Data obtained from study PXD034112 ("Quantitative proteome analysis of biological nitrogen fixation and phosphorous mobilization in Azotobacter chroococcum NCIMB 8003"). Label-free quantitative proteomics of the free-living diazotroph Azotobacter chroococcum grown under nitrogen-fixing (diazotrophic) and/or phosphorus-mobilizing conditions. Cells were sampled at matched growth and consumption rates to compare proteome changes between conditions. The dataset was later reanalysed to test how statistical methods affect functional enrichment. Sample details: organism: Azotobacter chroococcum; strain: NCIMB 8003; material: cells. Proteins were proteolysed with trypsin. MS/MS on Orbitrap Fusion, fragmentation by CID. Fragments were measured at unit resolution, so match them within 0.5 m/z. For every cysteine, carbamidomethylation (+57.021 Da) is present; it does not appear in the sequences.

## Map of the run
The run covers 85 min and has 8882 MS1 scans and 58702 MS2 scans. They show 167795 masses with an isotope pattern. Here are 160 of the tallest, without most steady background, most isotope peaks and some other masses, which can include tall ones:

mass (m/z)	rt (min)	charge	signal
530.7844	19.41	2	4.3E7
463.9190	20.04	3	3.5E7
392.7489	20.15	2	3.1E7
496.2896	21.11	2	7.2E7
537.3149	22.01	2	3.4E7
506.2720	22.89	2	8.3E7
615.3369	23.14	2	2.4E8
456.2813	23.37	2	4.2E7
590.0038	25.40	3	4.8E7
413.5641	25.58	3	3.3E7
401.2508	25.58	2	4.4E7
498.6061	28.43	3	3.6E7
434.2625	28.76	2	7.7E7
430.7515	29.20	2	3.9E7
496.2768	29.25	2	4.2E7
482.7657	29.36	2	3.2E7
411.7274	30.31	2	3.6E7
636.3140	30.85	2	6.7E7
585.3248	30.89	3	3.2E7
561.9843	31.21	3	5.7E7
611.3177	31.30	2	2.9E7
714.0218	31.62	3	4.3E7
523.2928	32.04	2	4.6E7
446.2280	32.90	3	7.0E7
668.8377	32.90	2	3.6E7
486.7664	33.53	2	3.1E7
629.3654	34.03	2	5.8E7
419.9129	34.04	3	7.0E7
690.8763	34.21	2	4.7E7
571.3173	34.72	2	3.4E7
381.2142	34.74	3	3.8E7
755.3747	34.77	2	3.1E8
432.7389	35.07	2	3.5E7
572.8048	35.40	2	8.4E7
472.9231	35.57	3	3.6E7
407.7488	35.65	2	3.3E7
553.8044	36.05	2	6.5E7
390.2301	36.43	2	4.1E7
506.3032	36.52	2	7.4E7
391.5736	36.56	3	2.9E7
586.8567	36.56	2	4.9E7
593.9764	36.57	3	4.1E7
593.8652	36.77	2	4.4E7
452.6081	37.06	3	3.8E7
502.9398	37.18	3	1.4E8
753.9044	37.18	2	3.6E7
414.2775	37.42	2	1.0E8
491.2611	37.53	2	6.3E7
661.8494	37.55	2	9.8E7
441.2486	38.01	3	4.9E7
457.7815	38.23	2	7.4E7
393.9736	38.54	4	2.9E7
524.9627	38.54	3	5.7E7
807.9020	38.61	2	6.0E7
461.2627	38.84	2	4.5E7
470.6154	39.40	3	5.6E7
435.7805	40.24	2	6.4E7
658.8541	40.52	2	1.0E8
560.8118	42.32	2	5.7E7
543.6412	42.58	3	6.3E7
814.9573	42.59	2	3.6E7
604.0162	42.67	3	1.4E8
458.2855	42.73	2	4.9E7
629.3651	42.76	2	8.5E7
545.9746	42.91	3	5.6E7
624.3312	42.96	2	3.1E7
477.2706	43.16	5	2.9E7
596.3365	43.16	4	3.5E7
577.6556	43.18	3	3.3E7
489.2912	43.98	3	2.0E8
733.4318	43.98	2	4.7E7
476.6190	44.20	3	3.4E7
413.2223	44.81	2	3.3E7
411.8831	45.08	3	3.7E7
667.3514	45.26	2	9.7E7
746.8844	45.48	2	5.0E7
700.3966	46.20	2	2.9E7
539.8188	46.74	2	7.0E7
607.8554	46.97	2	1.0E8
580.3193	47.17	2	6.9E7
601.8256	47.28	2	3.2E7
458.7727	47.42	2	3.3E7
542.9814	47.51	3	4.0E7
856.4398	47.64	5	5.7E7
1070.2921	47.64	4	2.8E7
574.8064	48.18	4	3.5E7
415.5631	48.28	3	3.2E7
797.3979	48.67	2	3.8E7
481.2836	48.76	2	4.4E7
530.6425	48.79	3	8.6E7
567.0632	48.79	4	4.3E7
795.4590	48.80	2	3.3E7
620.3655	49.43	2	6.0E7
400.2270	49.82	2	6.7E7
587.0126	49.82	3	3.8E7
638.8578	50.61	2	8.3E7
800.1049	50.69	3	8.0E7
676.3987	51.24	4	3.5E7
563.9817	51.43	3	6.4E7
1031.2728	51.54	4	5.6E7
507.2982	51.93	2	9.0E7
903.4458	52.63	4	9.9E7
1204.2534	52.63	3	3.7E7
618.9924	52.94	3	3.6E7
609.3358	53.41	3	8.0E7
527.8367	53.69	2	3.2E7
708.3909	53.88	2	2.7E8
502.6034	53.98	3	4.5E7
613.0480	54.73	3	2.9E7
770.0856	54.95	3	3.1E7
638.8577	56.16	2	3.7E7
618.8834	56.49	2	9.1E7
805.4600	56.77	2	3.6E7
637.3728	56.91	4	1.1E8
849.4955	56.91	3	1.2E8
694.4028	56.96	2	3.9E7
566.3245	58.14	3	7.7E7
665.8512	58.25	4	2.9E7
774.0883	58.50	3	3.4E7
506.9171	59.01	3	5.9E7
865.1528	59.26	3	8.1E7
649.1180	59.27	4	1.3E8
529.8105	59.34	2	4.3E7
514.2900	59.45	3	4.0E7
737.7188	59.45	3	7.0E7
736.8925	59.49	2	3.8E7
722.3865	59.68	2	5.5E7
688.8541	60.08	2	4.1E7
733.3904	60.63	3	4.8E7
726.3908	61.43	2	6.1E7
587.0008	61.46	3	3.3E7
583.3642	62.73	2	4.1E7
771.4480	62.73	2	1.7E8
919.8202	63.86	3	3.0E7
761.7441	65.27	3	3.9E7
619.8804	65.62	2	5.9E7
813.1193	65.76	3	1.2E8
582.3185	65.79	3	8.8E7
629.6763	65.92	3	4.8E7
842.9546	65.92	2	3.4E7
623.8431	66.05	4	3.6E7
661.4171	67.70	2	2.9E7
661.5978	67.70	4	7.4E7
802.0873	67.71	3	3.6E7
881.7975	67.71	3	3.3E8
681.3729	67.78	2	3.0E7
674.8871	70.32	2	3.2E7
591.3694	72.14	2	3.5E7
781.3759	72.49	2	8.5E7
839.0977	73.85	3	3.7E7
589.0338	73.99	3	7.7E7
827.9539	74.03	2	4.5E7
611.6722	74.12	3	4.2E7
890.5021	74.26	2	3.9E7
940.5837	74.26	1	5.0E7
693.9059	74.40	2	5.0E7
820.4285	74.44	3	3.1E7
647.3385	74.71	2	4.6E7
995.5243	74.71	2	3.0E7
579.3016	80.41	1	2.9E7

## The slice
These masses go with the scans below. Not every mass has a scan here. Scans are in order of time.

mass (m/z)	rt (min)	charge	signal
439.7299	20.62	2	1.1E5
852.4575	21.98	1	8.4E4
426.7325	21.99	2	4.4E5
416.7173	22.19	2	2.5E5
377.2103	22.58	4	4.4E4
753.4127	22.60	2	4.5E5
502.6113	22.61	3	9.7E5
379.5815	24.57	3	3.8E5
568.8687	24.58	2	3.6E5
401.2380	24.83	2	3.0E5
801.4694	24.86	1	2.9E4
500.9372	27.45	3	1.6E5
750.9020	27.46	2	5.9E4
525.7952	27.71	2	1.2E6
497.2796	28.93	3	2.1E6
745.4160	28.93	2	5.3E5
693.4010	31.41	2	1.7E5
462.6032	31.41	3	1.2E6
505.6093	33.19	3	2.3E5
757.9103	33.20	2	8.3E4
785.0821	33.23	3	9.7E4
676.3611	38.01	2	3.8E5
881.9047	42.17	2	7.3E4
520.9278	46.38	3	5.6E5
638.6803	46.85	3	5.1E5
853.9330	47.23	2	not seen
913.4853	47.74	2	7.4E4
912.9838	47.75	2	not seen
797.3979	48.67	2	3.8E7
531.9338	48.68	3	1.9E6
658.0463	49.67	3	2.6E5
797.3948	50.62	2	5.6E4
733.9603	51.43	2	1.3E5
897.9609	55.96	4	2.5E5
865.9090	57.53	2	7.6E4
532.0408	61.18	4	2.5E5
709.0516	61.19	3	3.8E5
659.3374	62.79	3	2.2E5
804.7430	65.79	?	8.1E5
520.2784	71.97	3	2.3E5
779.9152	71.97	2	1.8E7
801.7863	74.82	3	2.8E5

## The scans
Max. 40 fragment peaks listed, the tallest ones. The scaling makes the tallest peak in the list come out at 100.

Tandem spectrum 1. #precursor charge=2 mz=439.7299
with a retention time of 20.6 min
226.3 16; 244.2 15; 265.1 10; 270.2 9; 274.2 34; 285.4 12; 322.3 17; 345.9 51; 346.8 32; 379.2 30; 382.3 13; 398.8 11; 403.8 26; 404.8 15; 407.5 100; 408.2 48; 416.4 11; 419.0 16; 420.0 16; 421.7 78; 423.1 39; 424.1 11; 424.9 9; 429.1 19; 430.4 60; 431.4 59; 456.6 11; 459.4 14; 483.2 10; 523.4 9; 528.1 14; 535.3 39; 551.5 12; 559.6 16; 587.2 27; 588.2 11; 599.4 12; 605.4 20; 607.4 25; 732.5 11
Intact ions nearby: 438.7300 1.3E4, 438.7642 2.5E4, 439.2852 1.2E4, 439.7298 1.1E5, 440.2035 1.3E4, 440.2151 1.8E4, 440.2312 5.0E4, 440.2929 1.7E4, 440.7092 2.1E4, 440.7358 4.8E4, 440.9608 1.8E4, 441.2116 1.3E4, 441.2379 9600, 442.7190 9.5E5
Assignment: unknown

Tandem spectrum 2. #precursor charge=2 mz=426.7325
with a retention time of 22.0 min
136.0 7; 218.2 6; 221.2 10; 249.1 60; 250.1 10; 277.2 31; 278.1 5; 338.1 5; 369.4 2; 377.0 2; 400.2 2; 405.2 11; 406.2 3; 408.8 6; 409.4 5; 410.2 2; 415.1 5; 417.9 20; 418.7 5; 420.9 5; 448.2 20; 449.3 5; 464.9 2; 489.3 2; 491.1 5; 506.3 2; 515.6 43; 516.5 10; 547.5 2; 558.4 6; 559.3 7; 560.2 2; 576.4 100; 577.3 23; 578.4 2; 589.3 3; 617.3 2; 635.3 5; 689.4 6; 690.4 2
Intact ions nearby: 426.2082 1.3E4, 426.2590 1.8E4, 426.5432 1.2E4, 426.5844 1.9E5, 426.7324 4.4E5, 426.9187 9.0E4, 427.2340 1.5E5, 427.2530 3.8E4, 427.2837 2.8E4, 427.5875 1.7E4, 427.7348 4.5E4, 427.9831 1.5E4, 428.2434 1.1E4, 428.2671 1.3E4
Assignment: YLQTEAK
Confidence: 99%
Interpreted peaks: y5 576.4, a2 249.1, b2 277.2, y5 isotope 577.3, prec-H2O^2 417.9, y4 448.2, b3 405.2, y5-NH3 559.3, y5-H2O 558.4, y2 218.2, b5 635.3, y4 isotope 449.3, b3 isotope 406.2, y5-NH3 isotope 560.2, b4-NH3 489.3, b5-H2O 617.3, b4 506.3

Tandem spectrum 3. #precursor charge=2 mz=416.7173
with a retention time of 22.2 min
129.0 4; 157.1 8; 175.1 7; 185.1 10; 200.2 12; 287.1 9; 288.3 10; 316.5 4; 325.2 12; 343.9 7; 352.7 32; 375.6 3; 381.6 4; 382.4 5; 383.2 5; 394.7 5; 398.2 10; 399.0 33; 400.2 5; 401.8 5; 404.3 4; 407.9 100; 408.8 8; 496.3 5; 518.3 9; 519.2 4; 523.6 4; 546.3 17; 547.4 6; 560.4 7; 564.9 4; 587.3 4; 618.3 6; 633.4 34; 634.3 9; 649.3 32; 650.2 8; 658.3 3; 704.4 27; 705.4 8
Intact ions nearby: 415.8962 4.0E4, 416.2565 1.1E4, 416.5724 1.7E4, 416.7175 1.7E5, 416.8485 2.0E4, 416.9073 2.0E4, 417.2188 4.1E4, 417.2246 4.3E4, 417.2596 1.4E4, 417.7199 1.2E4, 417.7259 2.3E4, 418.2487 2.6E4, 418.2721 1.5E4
Assignment: GAASEELR
Confidence: 80%
Interpreted peaks: prec-H2O^2 407.9, y5 633.4, y6^2 352.7, y6 704.4, y4 546.3, b3 200.2, b5-H2O 398.2, y2 288.3, y5 isotope 634.3, b4 287.1, y6 isotope 705.4, y1-H2O 157.1, y1 175.1, y4 isotope 547.4, b2 129.0, b7 658.3

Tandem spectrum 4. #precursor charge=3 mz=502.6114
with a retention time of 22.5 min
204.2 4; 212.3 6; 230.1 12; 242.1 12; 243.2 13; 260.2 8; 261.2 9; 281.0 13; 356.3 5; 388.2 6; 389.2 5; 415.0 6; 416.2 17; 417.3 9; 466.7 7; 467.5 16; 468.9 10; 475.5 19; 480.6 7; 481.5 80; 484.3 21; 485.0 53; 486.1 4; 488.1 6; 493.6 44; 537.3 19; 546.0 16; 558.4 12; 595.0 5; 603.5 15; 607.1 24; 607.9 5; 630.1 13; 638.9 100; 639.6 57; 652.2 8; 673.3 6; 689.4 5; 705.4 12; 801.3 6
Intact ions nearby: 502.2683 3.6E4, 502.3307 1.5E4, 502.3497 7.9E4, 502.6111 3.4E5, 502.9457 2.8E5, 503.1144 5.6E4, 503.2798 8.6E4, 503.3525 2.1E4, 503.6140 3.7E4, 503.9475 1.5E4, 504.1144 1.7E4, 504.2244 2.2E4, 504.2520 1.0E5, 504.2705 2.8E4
Assignment: TKADQEKM(+15.99)GIALGK
Confidence: 99%
Interpreted peaks: y12^2 638.9, y9^2 481.5, y5-NH3 484.3, b4 416.2, y10^2 546.0, y11^2 603.5, y7 705.4, y6 558.4, b2 230.1, b12^2 652.2, b6 673.3, y4 388.2, b2-H2O 212.3, b7 801.3, y2 204.2

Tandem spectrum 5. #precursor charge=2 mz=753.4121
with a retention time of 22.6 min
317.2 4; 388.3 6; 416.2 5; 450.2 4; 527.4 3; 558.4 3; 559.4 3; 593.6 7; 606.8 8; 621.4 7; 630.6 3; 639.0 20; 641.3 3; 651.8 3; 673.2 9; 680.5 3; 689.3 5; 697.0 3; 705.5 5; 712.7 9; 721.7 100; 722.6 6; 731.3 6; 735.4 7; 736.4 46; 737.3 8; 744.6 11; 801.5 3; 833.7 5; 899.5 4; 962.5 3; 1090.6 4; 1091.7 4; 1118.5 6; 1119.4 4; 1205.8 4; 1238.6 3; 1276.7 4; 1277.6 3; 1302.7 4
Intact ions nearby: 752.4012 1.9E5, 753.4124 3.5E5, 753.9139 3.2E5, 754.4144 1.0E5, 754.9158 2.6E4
Same neutral mass as scan 4, in a different charge state and at about the same time. The peaks in common include scan 4's b4, b6, b7, y4, y6, y7 and y12^2.
Assignment: TKADQEKM(+15.99)GIALGK
Confidence: 99%
Interpreted peaks: y12^2 639.0, prec-H2O^2 744.6, b6 673.2, b10 1118.5, y4 388.3, b4 416.2, y7 705.5, y12 1276.7, y3 317.2, b10 isotope 1119.4, y11 1205.8, b12 1302.7, b7 801.5, y12 isotope 1277.6, y6 558.4, b5-NH3 527.4, y9 962.5

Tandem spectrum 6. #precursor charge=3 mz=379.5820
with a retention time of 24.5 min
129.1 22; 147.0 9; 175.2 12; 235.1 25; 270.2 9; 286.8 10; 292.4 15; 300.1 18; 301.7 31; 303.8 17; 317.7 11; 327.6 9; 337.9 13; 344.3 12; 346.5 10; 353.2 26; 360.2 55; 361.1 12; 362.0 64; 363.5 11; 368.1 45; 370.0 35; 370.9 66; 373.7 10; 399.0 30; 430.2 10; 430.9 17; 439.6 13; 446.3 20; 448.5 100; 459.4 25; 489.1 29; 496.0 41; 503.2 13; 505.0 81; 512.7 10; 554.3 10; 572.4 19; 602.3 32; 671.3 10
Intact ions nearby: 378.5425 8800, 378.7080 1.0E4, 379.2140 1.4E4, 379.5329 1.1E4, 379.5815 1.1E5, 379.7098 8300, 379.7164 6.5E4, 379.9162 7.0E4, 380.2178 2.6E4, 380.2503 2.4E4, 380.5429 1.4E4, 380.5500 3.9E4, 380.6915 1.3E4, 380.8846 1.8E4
Assignment: KIVAAAHSVLK
Confidence: 99%
Interpreted peaks: y9^2 448.5, y10^2 505.0, b10^2 496.0, y8^2 399.0, y1-H2O 129.1, y4 446.3, y5^2 292.4, b9^2 or y9-H2O^2 439.6, y7^2 363.5, prec-H2O^3 373.7, b7^2 346.5, b6 554.3, y1 147.0, y6^2 327.6

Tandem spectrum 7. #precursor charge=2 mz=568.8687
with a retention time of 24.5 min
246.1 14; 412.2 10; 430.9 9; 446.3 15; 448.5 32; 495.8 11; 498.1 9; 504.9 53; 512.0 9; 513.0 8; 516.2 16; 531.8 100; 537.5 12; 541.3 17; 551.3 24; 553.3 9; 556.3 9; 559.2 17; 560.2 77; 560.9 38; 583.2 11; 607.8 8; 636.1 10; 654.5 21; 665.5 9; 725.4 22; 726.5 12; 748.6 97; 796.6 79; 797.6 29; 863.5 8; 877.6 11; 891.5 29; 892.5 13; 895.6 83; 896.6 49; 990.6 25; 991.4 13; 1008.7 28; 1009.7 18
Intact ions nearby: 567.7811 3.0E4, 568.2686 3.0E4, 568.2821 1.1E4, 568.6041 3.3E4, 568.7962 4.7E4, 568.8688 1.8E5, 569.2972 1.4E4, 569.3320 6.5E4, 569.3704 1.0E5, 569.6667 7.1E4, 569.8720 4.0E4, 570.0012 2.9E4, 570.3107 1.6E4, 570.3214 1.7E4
The same neutral mass as scan 6, at another charge and at about the same time. Shared peaks include that scan's y4, y9^2 and y10^2.
Assignment: KIVAAAHSVLK
Confidence: 99%
Interpreted peaks: y9 895.6, y8 796.6, prec-H2O^2 560.2, y10^2 504.9, y9 isotope 896.6, y9^2 448.5, y8 isotope 797.6, y10 1008.7, b10 990.6, y7 725.4, y6 654.5, y10 isotope 1009.7, y4 446.3, y7 isotope 726.5, b9 877.6

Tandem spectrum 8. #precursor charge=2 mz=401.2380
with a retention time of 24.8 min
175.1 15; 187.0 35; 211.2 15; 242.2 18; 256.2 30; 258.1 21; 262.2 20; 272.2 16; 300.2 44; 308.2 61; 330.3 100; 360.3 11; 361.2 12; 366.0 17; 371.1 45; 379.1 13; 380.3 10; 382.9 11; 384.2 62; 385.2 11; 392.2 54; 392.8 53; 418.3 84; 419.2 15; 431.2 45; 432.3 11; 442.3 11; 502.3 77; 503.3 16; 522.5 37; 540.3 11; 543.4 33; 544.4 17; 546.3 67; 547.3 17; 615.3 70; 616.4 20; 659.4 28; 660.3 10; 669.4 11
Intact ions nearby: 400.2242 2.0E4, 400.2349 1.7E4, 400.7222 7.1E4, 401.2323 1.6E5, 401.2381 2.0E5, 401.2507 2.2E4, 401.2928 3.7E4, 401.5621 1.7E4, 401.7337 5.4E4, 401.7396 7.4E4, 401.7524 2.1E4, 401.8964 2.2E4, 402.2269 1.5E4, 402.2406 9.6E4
Assignment: AALQGVSR
Confidence: 98%
Interpreted peaks: y6^2 330.3, y4 418.3, y5 546.3, b4 384.2, prec-H2O^2 392.2, b3 256.2, y6 659.4, y2 262.2, y7^2 366.0, y5 isotope 547.3, y1 175.1, y4 isotope 419.2, y3 361.2, b6 540.3, b4 isotope 385.2, y6 isotope 660.3

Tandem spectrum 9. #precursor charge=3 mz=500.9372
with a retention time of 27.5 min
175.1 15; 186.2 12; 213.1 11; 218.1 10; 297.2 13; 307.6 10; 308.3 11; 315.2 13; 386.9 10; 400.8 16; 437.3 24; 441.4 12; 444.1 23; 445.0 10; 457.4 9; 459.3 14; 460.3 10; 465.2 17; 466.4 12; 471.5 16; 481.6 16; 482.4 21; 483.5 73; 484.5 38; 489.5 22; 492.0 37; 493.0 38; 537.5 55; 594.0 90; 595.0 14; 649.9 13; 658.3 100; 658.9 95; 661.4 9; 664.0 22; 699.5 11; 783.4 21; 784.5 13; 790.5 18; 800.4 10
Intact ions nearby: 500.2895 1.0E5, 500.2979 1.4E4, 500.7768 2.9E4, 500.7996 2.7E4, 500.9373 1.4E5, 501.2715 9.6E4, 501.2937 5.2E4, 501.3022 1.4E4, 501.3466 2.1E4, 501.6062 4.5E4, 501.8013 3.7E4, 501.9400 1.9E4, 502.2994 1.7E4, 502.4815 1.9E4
Assignment: GKELAEGIRADADR
Confidence: 85%
Interpreted peaks: y12^2 658.3, y11^2 594.0, y10^2 537.5, y8^2 437.3, b13^2 664.0, y1 175.1, y4-NH3 459.3, b3 315.2, b3-H2O 297.2, b2 186.2

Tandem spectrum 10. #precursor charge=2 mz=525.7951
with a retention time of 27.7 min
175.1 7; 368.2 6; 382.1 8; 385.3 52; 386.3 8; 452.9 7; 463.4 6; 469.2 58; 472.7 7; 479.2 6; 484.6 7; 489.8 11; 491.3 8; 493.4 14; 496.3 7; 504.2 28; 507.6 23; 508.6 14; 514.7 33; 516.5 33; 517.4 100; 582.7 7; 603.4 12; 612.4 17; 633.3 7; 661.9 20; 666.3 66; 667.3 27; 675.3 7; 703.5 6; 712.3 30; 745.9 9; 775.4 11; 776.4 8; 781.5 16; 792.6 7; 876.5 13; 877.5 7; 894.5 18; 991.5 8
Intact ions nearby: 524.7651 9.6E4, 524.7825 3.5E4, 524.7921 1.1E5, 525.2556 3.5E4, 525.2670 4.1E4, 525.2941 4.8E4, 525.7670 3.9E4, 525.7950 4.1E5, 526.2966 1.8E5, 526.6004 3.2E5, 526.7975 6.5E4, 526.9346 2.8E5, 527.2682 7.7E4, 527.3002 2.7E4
Assignment: RIDVQYTR
Confidence: 99%
Interpreted peaks: y5 666.3, b3 385.3, prec-H2O^2 516.5, y5 isotope 667.3, y7 894.5, b5 612.4, y6 781.5, b7 876.5, b6 775.4, b3 isotope 386.3, y1 175.1, b3-NH3 368.2

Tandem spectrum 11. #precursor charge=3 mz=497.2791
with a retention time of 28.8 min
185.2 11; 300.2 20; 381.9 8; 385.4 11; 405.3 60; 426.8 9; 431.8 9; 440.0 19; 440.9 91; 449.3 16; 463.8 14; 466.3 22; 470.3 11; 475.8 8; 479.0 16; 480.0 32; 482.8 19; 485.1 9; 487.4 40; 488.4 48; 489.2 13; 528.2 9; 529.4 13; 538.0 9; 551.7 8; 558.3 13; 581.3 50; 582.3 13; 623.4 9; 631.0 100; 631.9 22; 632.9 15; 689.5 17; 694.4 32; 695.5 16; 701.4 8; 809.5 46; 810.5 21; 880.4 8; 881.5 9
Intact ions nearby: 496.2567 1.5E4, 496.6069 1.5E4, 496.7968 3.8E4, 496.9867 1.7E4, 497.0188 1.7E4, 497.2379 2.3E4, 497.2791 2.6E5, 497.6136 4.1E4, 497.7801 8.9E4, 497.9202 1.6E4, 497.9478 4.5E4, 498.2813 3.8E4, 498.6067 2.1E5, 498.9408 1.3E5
Compared with scan 5, this peptide measures about 15.99 Da lighter. Recurring here: scan 5's y6. Shifted by that mass, divided by the ion's charge: that scan's y7 to 689.5, y12^2 to 631.0.
Assignment: TKADQEKMGIALGK
Confidence: 90%
Interpreted peaks: y12^2 631.0, y3-NH3 300.2, y7 689.5, y13^3 463.8, y6 558.3, y10^2 538.0, b10^2 551.7

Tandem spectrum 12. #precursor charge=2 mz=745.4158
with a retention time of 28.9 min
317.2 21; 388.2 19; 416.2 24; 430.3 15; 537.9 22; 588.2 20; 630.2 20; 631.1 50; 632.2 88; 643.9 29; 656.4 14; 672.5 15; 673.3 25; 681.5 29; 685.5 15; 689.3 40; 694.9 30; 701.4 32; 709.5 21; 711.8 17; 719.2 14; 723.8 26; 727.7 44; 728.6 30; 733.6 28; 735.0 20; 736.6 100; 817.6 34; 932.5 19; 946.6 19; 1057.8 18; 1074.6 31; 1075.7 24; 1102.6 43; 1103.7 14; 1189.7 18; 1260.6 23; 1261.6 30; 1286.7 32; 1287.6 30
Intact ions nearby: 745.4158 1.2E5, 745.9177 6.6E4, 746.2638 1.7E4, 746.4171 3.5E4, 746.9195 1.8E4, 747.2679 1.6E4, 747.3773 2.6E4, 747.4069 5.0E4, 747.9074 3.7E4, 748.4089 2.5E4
Same neutral mass as scan 11, at another charge and at about the same time. Shared peaks include scan 11's y7, y10^2 and y12^2.
Assignment: TKADQEKMGIALGK
Confidence: 99%
Interpreted peaks: prec-H2O^2 736.6, y12^2 631.1, b10 1102.6, y7 689.3, y8 817.6, b12 1286.7, y10 1074.6, b12 isotope 1287.6, y13^2 694.9, b12^2 643.9, b6 673.3, y10 isotope 1075.7, b4 416.2, y12 1260.6, y10^2 537.9, y3 317.2, y4 or a4 388.2, b8 932.5, y9 946.6, y11 1189.7, b10 isotope 1103.7

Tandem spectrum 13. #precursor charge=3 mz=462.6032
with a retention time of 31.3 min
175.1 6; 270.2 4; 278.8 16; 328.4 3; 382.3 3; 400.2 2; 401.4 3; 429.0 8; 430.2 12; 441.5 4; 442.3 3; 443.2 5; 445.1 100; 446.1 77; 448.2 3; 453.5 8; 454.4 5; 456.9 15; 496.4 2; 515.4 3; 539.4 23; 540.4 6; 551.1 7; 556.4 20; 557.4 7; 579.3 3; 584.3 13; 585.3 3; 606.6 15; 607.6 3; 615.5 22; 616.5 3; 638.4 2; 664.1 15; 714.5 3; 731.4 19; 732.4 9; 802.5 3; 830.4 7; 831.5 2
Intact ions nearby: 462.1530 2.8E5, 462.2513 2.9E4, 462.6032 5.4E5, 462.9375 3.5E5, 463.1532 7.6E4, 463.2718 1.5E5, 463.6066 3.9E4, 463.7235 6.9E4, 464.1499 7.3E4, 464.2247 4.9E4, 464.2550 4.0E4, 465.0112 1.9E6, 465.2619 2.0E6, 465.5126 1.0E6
Assignment: REALGGFVPQRR
Confidence: 99%
Interpreted peaks: y4-NH3 539.4, y11^2 615.5, y4 556.4, b7 731.4, y4^2 278.8, b11^2 or y11-H2O^2 606.6, prec-H2O^3 456.9, b6 584.3, y7^2 430.2, b7 isotope 732.4, y4 isotope 557.4, b8 830.4, y1 175.1, y4-NH3 isotope 540.4, b6 isotope 585.3, y6 802.5, y9^2 515.4, y5^2 328.4, b8 isotope 831.5, y5-NH3 638.4

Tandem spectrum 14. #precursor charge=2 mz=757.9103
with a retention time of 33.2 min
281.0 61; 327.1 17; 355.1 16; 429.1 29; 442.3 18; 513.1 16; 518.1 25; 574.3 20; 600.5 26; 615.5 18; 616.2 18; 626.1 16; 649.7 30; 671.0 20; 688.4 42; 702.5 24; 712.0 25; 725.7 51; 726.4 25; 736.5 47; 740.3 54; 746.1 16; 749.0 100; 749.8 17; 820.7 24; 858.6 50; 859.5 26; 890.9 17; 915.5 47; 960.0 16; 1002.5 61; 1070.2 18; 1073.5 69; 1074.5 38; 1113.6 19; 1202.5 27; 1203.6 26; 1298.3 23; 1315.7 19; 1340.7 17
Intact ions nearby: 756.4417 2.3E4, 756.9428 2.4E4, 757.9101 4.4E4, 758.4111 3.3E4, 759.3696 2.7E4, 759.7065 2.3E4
Assignment: AKLEASGGINGDNLR
Confidence: 99%
Interpreted peaks: prec-H2O^2 749.0, y11 1073.5, y10 1002.5, y8 858.6, y9 915.5, y6 688.4, y11 isotope 1074.5, y12 1202.5, b6 600.5, y8 isotope 859.5, b14^2 671.0, y5 574.3, y13 1315.7, b12 1113.6, b4 442.3, b14 1340.7

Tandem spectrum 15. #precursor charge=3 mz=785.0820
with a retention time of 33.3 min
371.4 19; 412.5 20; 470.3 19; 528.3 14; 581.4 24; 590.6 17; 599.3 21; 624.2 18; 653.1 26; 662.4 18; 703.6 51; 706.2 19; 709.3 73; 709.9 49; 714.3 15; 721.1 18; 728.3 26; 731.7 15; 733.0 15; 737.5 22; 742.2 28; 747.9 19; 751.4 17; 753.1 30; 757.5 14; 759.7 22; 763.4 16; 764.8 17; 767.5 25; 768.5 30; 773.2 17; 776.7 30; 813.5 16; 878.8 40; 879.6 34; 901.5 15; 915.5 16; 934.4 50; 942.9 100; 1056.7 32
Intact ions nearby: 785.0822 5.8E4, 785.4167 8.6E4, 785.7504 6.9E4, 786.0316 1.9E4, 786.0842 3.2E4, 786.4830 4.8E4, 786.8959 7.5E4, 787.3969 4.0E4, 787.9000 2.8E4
Assignment: LDLKQGEDTPENVEAADRKPK
Confidence: 60%
Interpreted peaks: y17^2 942.9, y19^3 709.3, y16^2 878.8, y13^2 728.3, y7-H2O or b7-NH3 767.5, b5-NH3 581.4, b4 470.3, y6 714.3, y4 528.3

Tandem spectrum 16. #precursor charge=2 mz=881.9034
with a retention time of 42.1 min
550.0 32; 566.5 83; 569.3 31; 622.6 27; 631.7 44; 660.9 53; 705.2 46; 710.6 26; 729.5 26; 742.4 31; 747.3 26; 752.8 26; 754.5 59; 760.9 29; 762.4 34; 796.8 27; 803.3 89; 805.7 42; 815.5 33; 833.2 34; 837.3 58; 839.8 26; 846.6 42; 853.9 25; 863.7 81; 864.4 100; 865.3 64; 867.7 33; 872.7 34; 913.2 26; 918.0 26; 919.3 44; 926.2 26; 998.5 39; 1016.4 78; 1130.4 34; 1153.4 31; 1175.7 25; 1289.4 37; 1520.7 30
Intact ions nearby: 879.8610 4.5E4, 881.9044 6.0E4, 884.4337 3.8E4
Assignment: TGPVTQYGDM(+15.99)QFM(+15.99)GAK
Confidence: 90%
Interpreted peaks: y9 1016.4, y13^2 754.5, y12^2 705.2, b9 919.3, prec-H2O^2 872.7, y5 569.3, b7 747.3, b7-H2O 729.5

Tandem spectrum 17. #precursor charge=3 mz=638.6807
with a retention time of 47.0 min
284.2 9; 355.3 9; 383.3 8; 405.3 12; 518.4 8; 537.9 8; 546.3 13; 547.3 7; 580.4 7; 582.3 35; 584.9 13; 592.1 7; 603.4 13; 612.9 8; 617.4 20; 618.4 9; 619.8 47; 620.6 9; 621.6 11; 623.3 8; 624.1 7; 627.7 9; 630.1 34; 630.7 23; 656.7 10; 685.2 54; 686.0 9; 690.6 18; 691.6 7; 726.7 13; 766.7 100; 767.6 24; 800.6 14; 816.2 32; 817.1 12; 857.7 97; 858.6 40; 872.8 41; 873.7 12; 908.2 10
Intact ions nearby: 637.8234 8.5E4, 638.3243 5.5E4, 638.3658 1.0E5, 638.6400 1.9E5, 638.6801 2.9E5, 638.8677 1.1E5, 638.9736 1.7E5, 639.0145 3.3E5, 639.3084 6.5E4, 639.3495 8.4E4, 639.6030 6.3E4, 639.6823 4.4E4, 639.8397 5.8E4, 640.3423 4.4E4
Assignment: VALVYGQMNEPPGNRLR
Confidence: 99%
Interpreted peaks: y13^2 766.7, y12^2 685.2, y15^2 872.8, y15^3 582.3, y14^2 816.2, b5 546.3, b6 603.4, y7^2 405.3, y11^2 656.7, y16^2 908.2, b3 284.2, a4 355.3, b4 383.3, y10^2 592.1

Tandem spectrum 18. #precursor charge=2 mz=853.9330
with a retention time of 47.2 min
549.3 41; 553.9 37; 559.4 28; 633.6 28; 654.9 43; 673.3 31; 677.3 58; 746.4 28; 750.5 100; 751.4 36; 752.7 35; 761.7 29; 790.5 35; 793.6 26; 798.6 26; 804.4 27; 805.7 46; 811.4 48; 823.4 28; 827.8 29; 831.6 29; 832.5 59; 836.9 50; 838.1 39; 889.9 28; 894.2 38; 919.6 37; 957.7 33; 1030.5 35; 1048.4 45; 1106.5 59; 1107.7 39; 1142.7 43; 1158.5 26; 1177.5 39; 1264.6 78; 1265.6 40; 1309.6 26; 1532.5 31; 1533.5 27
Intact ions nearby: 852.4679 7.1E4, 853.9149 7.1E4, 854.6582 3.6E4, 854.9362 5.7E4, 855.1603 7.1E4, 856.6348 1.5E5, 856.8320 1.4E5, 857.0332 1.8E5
Assignment: ANSGLSEEEIQKM(+15.99)VR
Confidence: 99%
Interpreted peaks: y10 1264.6, y5 677.3, y8 1048.4, y4 549.3, y10 isotope 1265.6, y9 1177.5, y7 919.6, y6 790.5, b10 1030.5, b14 1532.5, y13^2 761.7, b14 isotope 1533.5, b11 1158.5

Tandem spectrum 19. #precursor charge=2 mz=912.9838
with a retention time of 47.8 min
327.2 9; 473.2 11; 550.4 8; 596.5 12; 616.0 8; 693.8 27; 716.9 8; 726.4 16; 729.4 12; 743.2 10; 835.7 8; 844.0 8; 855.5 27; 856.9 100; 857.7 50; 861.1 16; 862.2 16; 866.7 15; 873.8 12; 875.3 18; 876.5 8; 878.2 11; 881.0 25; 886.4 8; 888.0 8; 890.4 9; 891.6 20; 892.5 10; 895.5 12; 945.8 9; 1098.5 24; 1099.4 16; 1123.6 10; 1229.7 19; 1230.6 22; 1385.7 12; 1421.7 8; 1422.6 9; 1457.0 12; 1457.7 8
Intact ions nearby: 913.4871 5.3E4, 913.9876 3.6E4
Assignment: ALAIAGVMGGEHSGVAAGTR
Confidence: 90%
Interpreted peaks: y9 855.5, y12 1098.5, y13 1229.7, y12 isotope 1099.4, b7 596.5, y16 1457.0, y15 1385.7, b16 1421.7

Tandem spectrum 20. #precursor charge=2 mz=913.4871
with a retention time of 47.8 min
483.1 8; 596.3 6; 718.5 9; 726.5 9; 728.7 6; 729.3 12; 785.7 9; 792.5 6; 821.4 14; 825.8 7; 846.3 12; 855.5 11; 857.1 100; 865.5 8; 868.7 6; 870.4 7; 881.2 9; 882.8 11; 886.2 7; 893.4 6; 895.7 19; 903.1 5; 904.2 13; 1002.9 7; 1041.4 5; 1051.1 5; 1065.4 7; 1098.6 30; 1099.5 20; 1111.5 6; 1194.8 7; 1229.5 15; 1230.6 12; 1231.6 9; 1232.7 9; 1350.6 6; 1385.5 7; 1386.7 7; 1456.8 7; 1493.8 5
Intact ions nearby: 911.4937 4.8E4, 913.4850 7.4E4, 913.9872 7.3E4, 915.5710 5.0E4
Assignment: ALAIAGVMGGEHSGVAAGTR with an M+1 precursor
Confidence: 99%
Interpreted peaks: y12 1098.6, y12 isotope 1099.5, y13 1229.5, y18^2 821.4, prec-H2O^2 904.2, y13 isotope 1230.6, y16^2 729.3, y9 855.5, y17^2 785.7, y8 718.5, y16 1456.8, b13 1194.8, b7 596.3

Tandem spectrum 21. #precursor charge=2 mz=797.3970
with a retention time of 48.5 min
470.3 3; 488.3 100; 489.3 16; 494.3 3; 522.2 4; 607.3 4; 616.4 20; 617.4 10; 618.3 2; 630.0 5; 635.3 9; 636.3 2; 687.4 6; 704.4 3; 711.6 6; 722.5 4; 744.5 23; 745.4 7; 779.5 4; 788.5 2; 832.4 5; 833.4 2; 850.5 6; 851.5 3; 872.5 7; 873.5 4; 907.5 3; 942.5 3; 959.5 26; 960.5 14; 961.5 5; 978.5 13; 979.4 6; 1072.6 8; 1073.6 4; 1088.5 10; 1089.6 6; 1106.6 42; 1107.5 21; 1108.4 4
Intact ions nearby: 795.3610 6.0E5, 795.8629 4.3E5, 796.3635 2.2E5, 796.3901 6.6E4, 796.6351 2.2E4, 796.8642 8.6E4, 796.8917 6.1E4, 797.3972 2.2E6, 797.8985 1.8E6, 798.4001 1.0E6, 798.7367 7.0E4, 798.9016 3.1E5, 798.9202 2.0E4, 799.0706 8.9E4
Assignment: ATYWLSQGAQPSER
Confidence: 99%
Interpreted peaks: y4 488.3, b10 1106.6, y9 959.5, y7 744.5, b10 isotope 1107.5, y5 616.4, y4 isotope 489.3, b9 978.5, b10-H2O 1088.5, b5 635.3, y10 1072.6, y8 872.5, y7 isotope 745.4, y6 687.4, y12^2 711.6, b9 isotope 979.4, b7 850.5, y11^2 630.0, b7-H2O 832.4, y10 isotope 1073.6, y8 isotope 873.5, b4 522.2, a5 607.3, b6 722.5, b8 907.5, b6-H2O 704.4, a4 494.3, y9-NH3 942.5, y4-H2O 470.3, b7 isotope 851.5, prec-H2O^2 788.5, b5 isotope 636.3

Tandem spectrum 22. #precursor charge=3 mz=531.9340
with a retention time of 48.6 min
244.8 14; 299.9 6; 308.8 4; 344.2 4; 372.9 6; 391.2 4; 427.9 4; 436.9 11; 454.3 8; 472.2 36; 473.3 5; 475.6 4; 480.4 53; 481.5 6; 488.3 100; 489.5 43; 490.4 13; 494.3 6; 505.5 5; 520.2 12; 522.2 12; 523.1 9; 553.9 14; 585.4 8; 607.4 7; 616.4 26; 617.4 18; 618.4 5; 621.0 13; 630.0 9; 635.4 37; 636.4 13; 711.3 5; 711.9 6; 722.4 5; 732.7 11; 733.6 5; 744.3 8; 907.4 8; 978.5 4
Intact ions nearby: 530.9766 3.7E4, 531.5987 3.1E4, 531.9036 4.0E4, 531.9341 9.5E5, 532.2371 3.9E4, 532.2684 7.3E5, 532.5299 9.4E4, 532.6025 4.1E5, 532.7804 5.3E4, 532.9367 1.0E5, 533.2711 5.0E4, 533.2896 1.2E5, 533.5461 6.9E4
The same neutral mass as scan 21, in a different charge state and at about the same time. The peaks in common include that scan's b6, b8, b9, y4, y5, y7, y11^2 and y12^2.
Assignment: ATYWLSQGAQPSER
Confidence: 99%
Interpreted peaks: y4 488.3, y9^2 480.4, b5 635.4, y5 616.4, y4^2 244.8, b10^2 553.9, b5 isotope 636.4, y11-H2O^2 621.0, b4 522.2, y8^2 436.9, y11^2 630.0, b8^2 454.3, b8 907.4, y7 744.3, a5 607.4, y7^2 372.9, a4 494.3, b6 722.4, y12^2 711.3, y5^2 308.8, y8-H2O^2 427.9, y6^2 344.2, b9 978.5, y3 391.2

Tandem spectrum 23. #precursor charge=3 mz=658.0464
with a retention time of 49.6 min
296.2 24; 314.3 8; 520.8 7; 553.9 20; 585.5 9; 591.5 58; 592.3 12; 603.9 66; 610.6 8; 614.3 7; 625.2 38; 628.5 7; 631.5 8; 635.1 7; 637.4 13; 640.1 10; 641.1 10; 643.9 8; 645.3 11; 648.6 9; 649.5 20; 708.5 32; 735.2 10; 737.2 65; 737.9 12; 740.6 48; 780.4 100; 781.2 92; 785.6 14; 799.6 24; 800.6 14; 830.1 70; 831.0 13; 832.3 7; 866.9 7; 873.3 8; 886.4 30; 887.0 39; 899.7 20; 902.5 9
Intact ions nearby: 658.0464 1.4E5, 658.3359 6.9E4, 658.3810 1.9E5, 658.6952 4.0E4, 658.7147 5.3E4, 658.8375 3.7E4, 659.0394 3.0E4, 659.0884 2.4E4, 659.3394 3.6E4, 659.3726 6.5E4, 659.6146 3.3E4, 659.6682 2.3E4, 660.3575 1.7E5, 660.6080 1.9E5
Assignment: VTLVSGPVHLPTPDRVER
Confidence: 99%
Interpreted peaks: y14^2 780.4, y15^2 830.1, y13^2 737.2, y16^3 591.5, y17^3 625.2, y12^2 708.5, y16^2 886.4, b3-H2O 296.2, b17^2 899.7, y15^3 553.9, b15^2 785.6, y10^2 610.6, b3 314.3, y14^3 520.8

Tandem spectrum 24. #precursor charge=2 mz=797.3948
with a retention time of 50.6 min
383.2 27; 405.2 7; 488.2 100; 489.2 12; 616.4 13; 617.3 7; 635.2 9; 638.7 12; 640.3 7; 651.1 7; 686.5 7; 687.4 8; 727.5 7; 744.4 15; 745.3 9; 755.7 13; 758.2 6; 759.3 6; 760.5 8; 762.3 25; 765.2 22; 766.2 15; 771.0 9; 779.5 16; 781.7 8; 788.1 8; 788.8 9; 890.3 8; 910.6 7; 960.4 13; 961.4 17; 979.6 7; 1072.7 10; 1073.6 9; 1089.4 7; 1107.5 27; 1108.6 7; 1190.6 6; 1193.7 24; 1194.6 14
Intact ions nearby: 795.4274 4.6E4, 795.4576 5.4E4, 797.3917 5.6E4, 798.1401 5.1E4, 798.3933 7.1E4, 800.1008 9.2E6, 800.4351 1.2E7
The same precursor as scan 21, but 2 min later. Recurring here: that scan's b5, y4, y5, y6, y7 and y10.
Assignment: ATYWLSQGAQPSER
Confidence: 99%
Interpreted peaks: y4 488.2, y13^2 762.3, b9-NH3 961.4, y7 744.4, y5 616.4, b9-H2O 960.4, y4 isotope 489.2, y10 1072.7, y7 isotope 745.3, b5 635.2, y6 687.4, b10-NH3 1089.4, y7-NH3 727.5

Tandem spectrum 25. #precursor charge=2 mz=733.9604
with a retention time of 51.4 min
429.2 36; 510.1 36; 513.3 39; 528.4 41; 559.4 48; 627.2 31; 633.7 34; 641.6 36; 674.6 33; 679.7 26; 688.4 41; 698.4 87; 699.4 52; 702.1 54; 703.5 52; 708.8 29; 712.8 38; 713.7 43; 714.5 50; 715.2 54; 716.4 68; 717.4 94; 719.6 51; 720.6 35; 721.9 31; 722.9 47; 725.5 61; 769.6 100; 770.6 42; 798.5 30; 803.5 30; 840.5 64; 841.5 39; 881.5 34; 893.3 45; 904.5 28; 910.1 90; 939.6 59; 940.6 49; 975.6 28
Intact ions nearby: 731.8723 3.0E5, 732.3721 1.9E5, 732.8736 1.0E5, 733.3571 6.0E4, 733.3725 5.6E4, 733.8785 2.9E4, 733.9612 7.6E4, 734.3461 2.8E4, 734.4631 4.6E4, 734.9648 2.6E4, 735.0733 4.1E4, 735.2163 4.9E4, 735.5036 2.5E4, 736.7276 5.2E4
Assignment: no confident match

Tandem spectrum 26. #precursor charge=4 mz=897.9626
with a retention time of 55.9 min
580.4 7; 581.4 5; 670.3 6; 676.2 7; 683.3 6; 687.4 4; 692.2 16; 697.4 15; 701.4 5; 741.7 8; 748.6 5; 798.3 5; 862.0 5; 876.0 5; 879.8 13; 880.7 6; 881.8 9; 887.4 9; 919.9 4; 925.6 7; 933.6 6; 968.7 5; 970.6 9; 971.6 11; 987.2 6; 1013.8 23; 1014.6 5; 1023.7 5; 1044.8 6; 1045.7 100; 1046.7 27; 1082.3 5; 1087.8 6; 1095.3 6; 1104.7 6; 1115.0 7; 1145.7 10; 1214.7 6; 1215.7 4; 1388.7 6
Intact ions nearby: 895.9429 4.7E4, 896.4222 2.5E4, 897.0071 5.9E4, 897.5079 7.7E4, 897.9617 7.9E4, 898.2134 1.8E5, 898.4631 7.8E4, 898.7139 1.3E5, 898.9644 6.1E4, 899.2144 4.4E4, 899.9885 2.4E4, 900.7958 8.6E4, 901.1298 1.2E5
Assignment: unassigned

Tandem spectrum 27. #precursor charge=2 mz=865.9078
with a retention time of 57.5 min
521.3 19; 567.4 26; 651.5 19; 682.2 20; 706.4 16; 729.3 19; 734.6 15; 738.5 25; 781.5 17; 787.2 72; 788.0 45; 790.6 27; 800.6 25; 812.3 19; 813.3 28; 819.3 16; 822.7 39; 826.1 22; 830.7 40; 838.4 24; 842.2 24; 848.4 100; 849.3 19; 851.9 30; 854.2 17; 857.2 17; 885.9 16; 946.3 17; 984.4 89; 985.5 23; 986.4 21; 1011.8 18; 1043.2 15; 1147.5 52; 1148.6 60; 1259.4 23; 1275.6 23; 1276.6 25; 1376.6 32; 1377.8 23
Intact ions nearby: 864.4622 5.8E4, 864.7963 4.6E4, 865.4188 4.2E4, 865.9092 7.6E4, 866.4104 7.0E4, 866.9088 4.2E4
Assignment: TGPVTQYGDMQFMGAK
Confidence: 90%
Interpreted peaks: y9 984.4, y10 1147.5, y12 1376.6, b6-NH3 567.4, y13^2 738.5, y9 isotope 985.5, y11 1275.6, b7-H2O 729.3, y7 812.3, prec-H2O^2 857.2

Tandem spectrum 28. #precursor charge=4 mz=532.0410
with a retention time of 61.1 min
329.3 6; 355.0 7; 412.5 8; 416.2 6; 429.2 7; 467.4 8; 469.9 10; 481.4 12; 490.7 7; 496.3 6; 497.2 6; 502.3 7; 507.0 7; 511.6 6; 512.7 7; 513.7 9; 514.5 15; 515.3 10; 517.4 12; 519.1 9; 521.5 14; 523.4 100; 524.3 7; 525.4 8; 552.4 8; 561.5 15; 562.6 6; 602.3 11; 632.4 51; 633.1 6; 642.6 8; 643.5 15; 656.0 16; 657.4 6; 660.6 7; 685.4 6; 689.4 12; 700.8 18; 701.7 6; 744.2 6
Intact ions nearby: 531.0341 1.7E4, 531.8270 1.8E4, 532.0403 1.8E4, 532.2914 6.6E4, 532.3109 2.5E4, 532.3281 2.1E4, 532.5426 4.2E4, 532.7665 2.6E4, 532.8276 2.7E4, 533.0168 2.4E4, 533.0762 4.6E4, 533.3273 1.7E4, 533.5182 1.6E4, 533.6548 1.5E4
Assignment: KGPVVASSDYMKLFADQIR
Confidence: 99%
Interpreted peaks: b12^2 632.4, y11^2 700.8, y9^2 561.5, b5 481.4, y5 602.3, b6 552.4

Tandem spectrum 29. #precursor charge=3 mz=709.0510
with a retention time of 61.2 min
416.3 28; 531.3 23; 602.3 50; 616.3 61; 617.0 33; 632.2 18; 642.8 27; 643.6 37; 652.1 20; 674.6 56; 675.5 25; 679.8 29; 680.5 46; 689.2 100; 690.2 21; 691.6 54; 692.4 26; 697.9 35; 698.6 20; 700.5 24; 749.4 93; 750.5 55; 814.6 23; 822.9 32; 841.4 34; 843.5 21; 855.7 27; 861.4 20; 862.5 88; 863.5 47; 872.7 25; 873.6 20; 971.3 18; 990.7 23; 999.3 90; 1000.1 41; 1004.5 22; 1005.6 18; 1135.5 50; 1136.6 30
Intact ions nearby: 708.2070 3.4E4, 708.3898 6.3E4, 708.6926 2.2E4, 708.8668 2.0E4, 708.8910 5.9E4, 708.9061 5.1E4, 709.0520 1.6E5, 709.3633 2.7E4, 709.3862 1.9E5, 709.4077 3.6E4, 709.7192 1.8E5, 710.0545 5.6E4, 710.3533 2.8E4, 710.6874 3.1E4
The same neutral mass as scan 28, at another charge and at about the same time. The peaks in common include scan 28's b12^2, y5 and y11^2.
Assignment: KGPVVASSDYMKLFADQIR
Confidence: 99%
Interpreted peaks: b13^2 689.2, y6 749.4, y18^2 999.3, y7 862.5, y6 isotope 750.5, y5 602.3, b11 1135.5, y7 isotope 863.5, b9 841.4, y14^2 822.9, b11 isotope 1136.6, b13-H2O^2 679.8, y3 416.3, y10^2 642.8, b16^2 855.7, y15^2 872.7, y11^2 700.5, y8 990.7, y4 531.3, b10 1004.5, b12^2 632.2, b10 isotope 1005.6

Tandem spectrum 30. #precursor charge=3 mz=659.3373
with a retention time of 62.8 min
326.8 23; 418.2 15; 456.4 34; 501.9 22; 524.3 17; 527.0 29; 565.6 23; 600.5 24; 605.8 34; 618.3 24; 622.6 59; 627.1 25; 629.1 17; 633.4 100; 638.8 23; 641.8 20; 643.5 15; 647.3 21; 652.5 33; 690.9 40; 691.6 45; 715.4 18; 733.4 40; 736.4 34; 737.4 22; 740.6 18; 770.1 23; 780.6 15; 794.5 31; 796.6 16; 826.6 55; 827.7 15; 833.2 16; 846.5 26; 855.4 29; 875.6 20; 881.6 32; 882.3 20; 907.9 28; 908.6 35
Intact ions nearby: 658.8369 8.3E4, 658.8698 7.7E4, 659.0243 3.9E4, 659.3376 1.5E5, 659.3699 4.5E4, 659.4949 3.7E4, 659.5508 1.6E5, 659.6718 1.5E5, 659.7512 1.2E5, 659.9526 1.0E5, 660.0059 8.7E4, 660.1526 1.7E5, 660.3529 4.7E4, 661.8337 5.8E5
Assignment: REEVVELFQLDAEDQR
Confidence: 90%
Interpreted peaks: b10^2 622.6, y6 733.4, b7 855.4, y7 846.5, y5 618.3, b8^2 501.9, b12^2 or y6-H2O 715.4, y3 418.2

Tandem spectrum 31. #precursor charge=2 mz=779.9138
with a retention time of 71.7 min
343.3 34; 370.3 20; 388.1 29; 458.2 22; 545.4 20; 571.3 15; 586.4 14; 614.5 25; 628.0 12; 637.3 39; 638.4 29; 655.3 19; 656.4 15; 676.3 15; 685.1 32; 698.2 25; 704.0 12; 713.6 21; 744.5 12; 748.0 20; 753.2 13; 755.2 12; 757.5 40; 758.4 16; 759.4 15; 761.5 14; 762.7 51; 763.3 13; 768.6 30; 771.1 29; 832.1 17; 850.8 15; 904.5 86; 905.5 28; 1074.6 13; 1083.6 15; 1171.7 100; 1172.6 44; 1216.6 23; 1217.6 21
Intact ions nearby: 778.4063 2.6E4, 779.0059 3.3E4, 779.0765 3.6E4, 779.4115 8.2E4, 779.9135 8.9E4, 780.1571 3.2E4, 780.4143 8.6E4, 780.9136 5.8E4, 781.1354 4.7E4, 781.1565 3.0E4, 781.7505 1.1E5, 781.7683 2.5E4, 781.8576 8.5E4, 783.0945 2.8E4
Assignment: ATNTPAVFWLDPAR
Confidence: 99%
Interpreted peaks: y10 1171.7, y7 904.5, y10 isotope 1172.6, y6 757.5, y11^2 or b7-H2O 637.3, y3 343.3, y12-H2O^2 685.1, b4 388.1, prec-H2O^2 771.1, y7 isotope 905.5, b11 1216.6, y4 458.2, b11 isotope 1217.6, b4-H2O 370.3, b7 655.3, y6 isotope 758.4, y5 571.3, b10-H2O 1083.6, y10^2 586.4, y9 1074.6, y11-H2O^2 628.0, y13^2 744.5

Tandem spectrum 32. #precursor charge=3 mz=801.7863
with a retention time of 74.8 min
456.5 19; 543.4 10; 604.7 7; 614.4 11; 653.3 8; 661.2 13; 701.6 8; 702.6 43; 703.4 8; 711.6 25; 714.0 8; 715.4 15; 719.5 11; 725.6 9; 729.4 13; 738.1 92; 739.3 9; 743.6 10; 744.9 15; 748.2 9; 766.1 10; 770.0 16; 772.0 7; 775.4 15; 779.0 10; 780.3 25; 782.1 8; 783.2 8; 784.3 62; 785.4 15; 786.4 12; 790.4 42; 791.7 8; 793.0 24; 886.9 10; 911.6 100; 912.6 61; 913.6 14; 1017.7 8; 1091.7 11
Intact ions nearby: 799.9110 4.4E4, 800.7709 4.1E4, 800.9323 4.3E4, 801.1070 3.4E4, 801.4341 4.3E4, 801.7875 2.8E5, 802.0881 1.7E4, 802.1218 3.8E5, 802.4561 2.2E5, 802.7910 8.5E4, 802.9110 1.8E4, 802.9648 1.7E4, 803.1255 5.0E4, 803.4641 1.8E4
Assignment: VESNLSLTEYALTAPISGVVLAR
Confidence: 90%
Interpreted peaks: y9 911.6, b14-H2O^2 738.1, y9 isotope 912.6, b13-H2O^2 702.6, b13^2 711.6, y9^2 456.5, b12^2 661.2, y6 614.4, b7 743.6, b5 543.4, y7 701.6, b11^2 604.7

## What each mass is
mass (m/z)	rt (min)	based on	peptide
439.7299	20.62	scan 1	not assigned
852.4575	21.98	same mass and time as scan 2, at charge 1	YLQTEAK
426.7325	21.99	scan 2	YLQTEAK
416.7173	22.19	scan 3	GAASEELR (uncertain)
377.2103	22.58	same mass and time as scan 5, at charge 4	TKADQEKM(+15.99)GIALGK
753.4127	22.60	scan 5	TKADQEKM(+15.99)GIALGK
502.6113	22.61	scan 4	TKADQEKM(+15.99)GIALGK
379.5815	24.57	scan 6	KIVAAAHSVLK
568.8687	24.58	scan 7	KIVAAAHSVLK
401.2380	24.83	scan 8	AALQGVSR
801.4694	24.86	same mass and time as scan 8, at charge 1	AALQGVSR
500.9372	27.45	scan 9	GKELAEGIRADADR
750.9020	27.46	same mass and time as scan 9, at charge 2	GKELAEGIRADADR
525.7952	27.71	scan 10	RIDVQYTR
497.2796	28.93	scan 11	TKADQEKMGIALGK
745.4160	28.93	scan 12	TKADQEKMGIALGK
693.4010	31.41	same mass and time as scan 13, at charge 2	REALGGFVPQRR
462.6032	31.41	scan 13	REALGGFVPQRR
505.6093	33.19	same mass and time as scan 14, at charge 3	AKLEASGGINGDNLR
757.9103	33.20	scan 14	AKLEASGGINGDNLR
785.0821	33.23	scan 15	LDLKQGEDTPENVEAADRKPK (uncertain)
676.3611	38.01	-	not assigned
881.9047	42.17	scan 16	TGPVTQYGDM(+15.99)QFM(+15.99)GAK
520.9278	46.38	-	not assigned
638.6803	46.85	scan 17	VALVYGQMNEPPGNRLR
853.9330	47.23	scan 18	ANSGLSEEEIQKM(+15.99)VR
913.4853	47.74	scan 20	ALAIAGVMGGEHSGVAAGTR with an M+1 precursor
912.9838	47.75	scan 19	ALAIAGVMGGEHSGVAAGTR
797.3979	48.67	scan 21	ATYWLSQGAQPSER
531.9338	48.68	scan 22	ATYWLSQGAQPSER
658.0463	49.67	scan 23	VTLVSGPVHLPTPDRVER
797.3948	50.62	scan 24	ATYWLSQGAQPSER
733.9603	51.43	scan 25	not assigned
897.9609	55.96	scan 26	not assigned
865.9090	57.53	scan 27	TGPVTQYGDMQFMGAK
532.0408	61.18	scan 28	KGPVVASSDYMKLFADQIR
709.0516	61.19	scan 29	KGPVVASSDYMKLFADQIR
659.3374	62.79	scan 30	REEVVELFQLDAEDQR
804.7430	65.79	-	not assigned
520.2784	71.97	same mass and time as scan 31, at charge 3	ATNTPAVFWLDPAR
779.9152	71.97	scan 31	ATNTPAVFWLDPAR
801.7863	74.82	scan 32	VESNLSLTEYALTAPISGVVLAR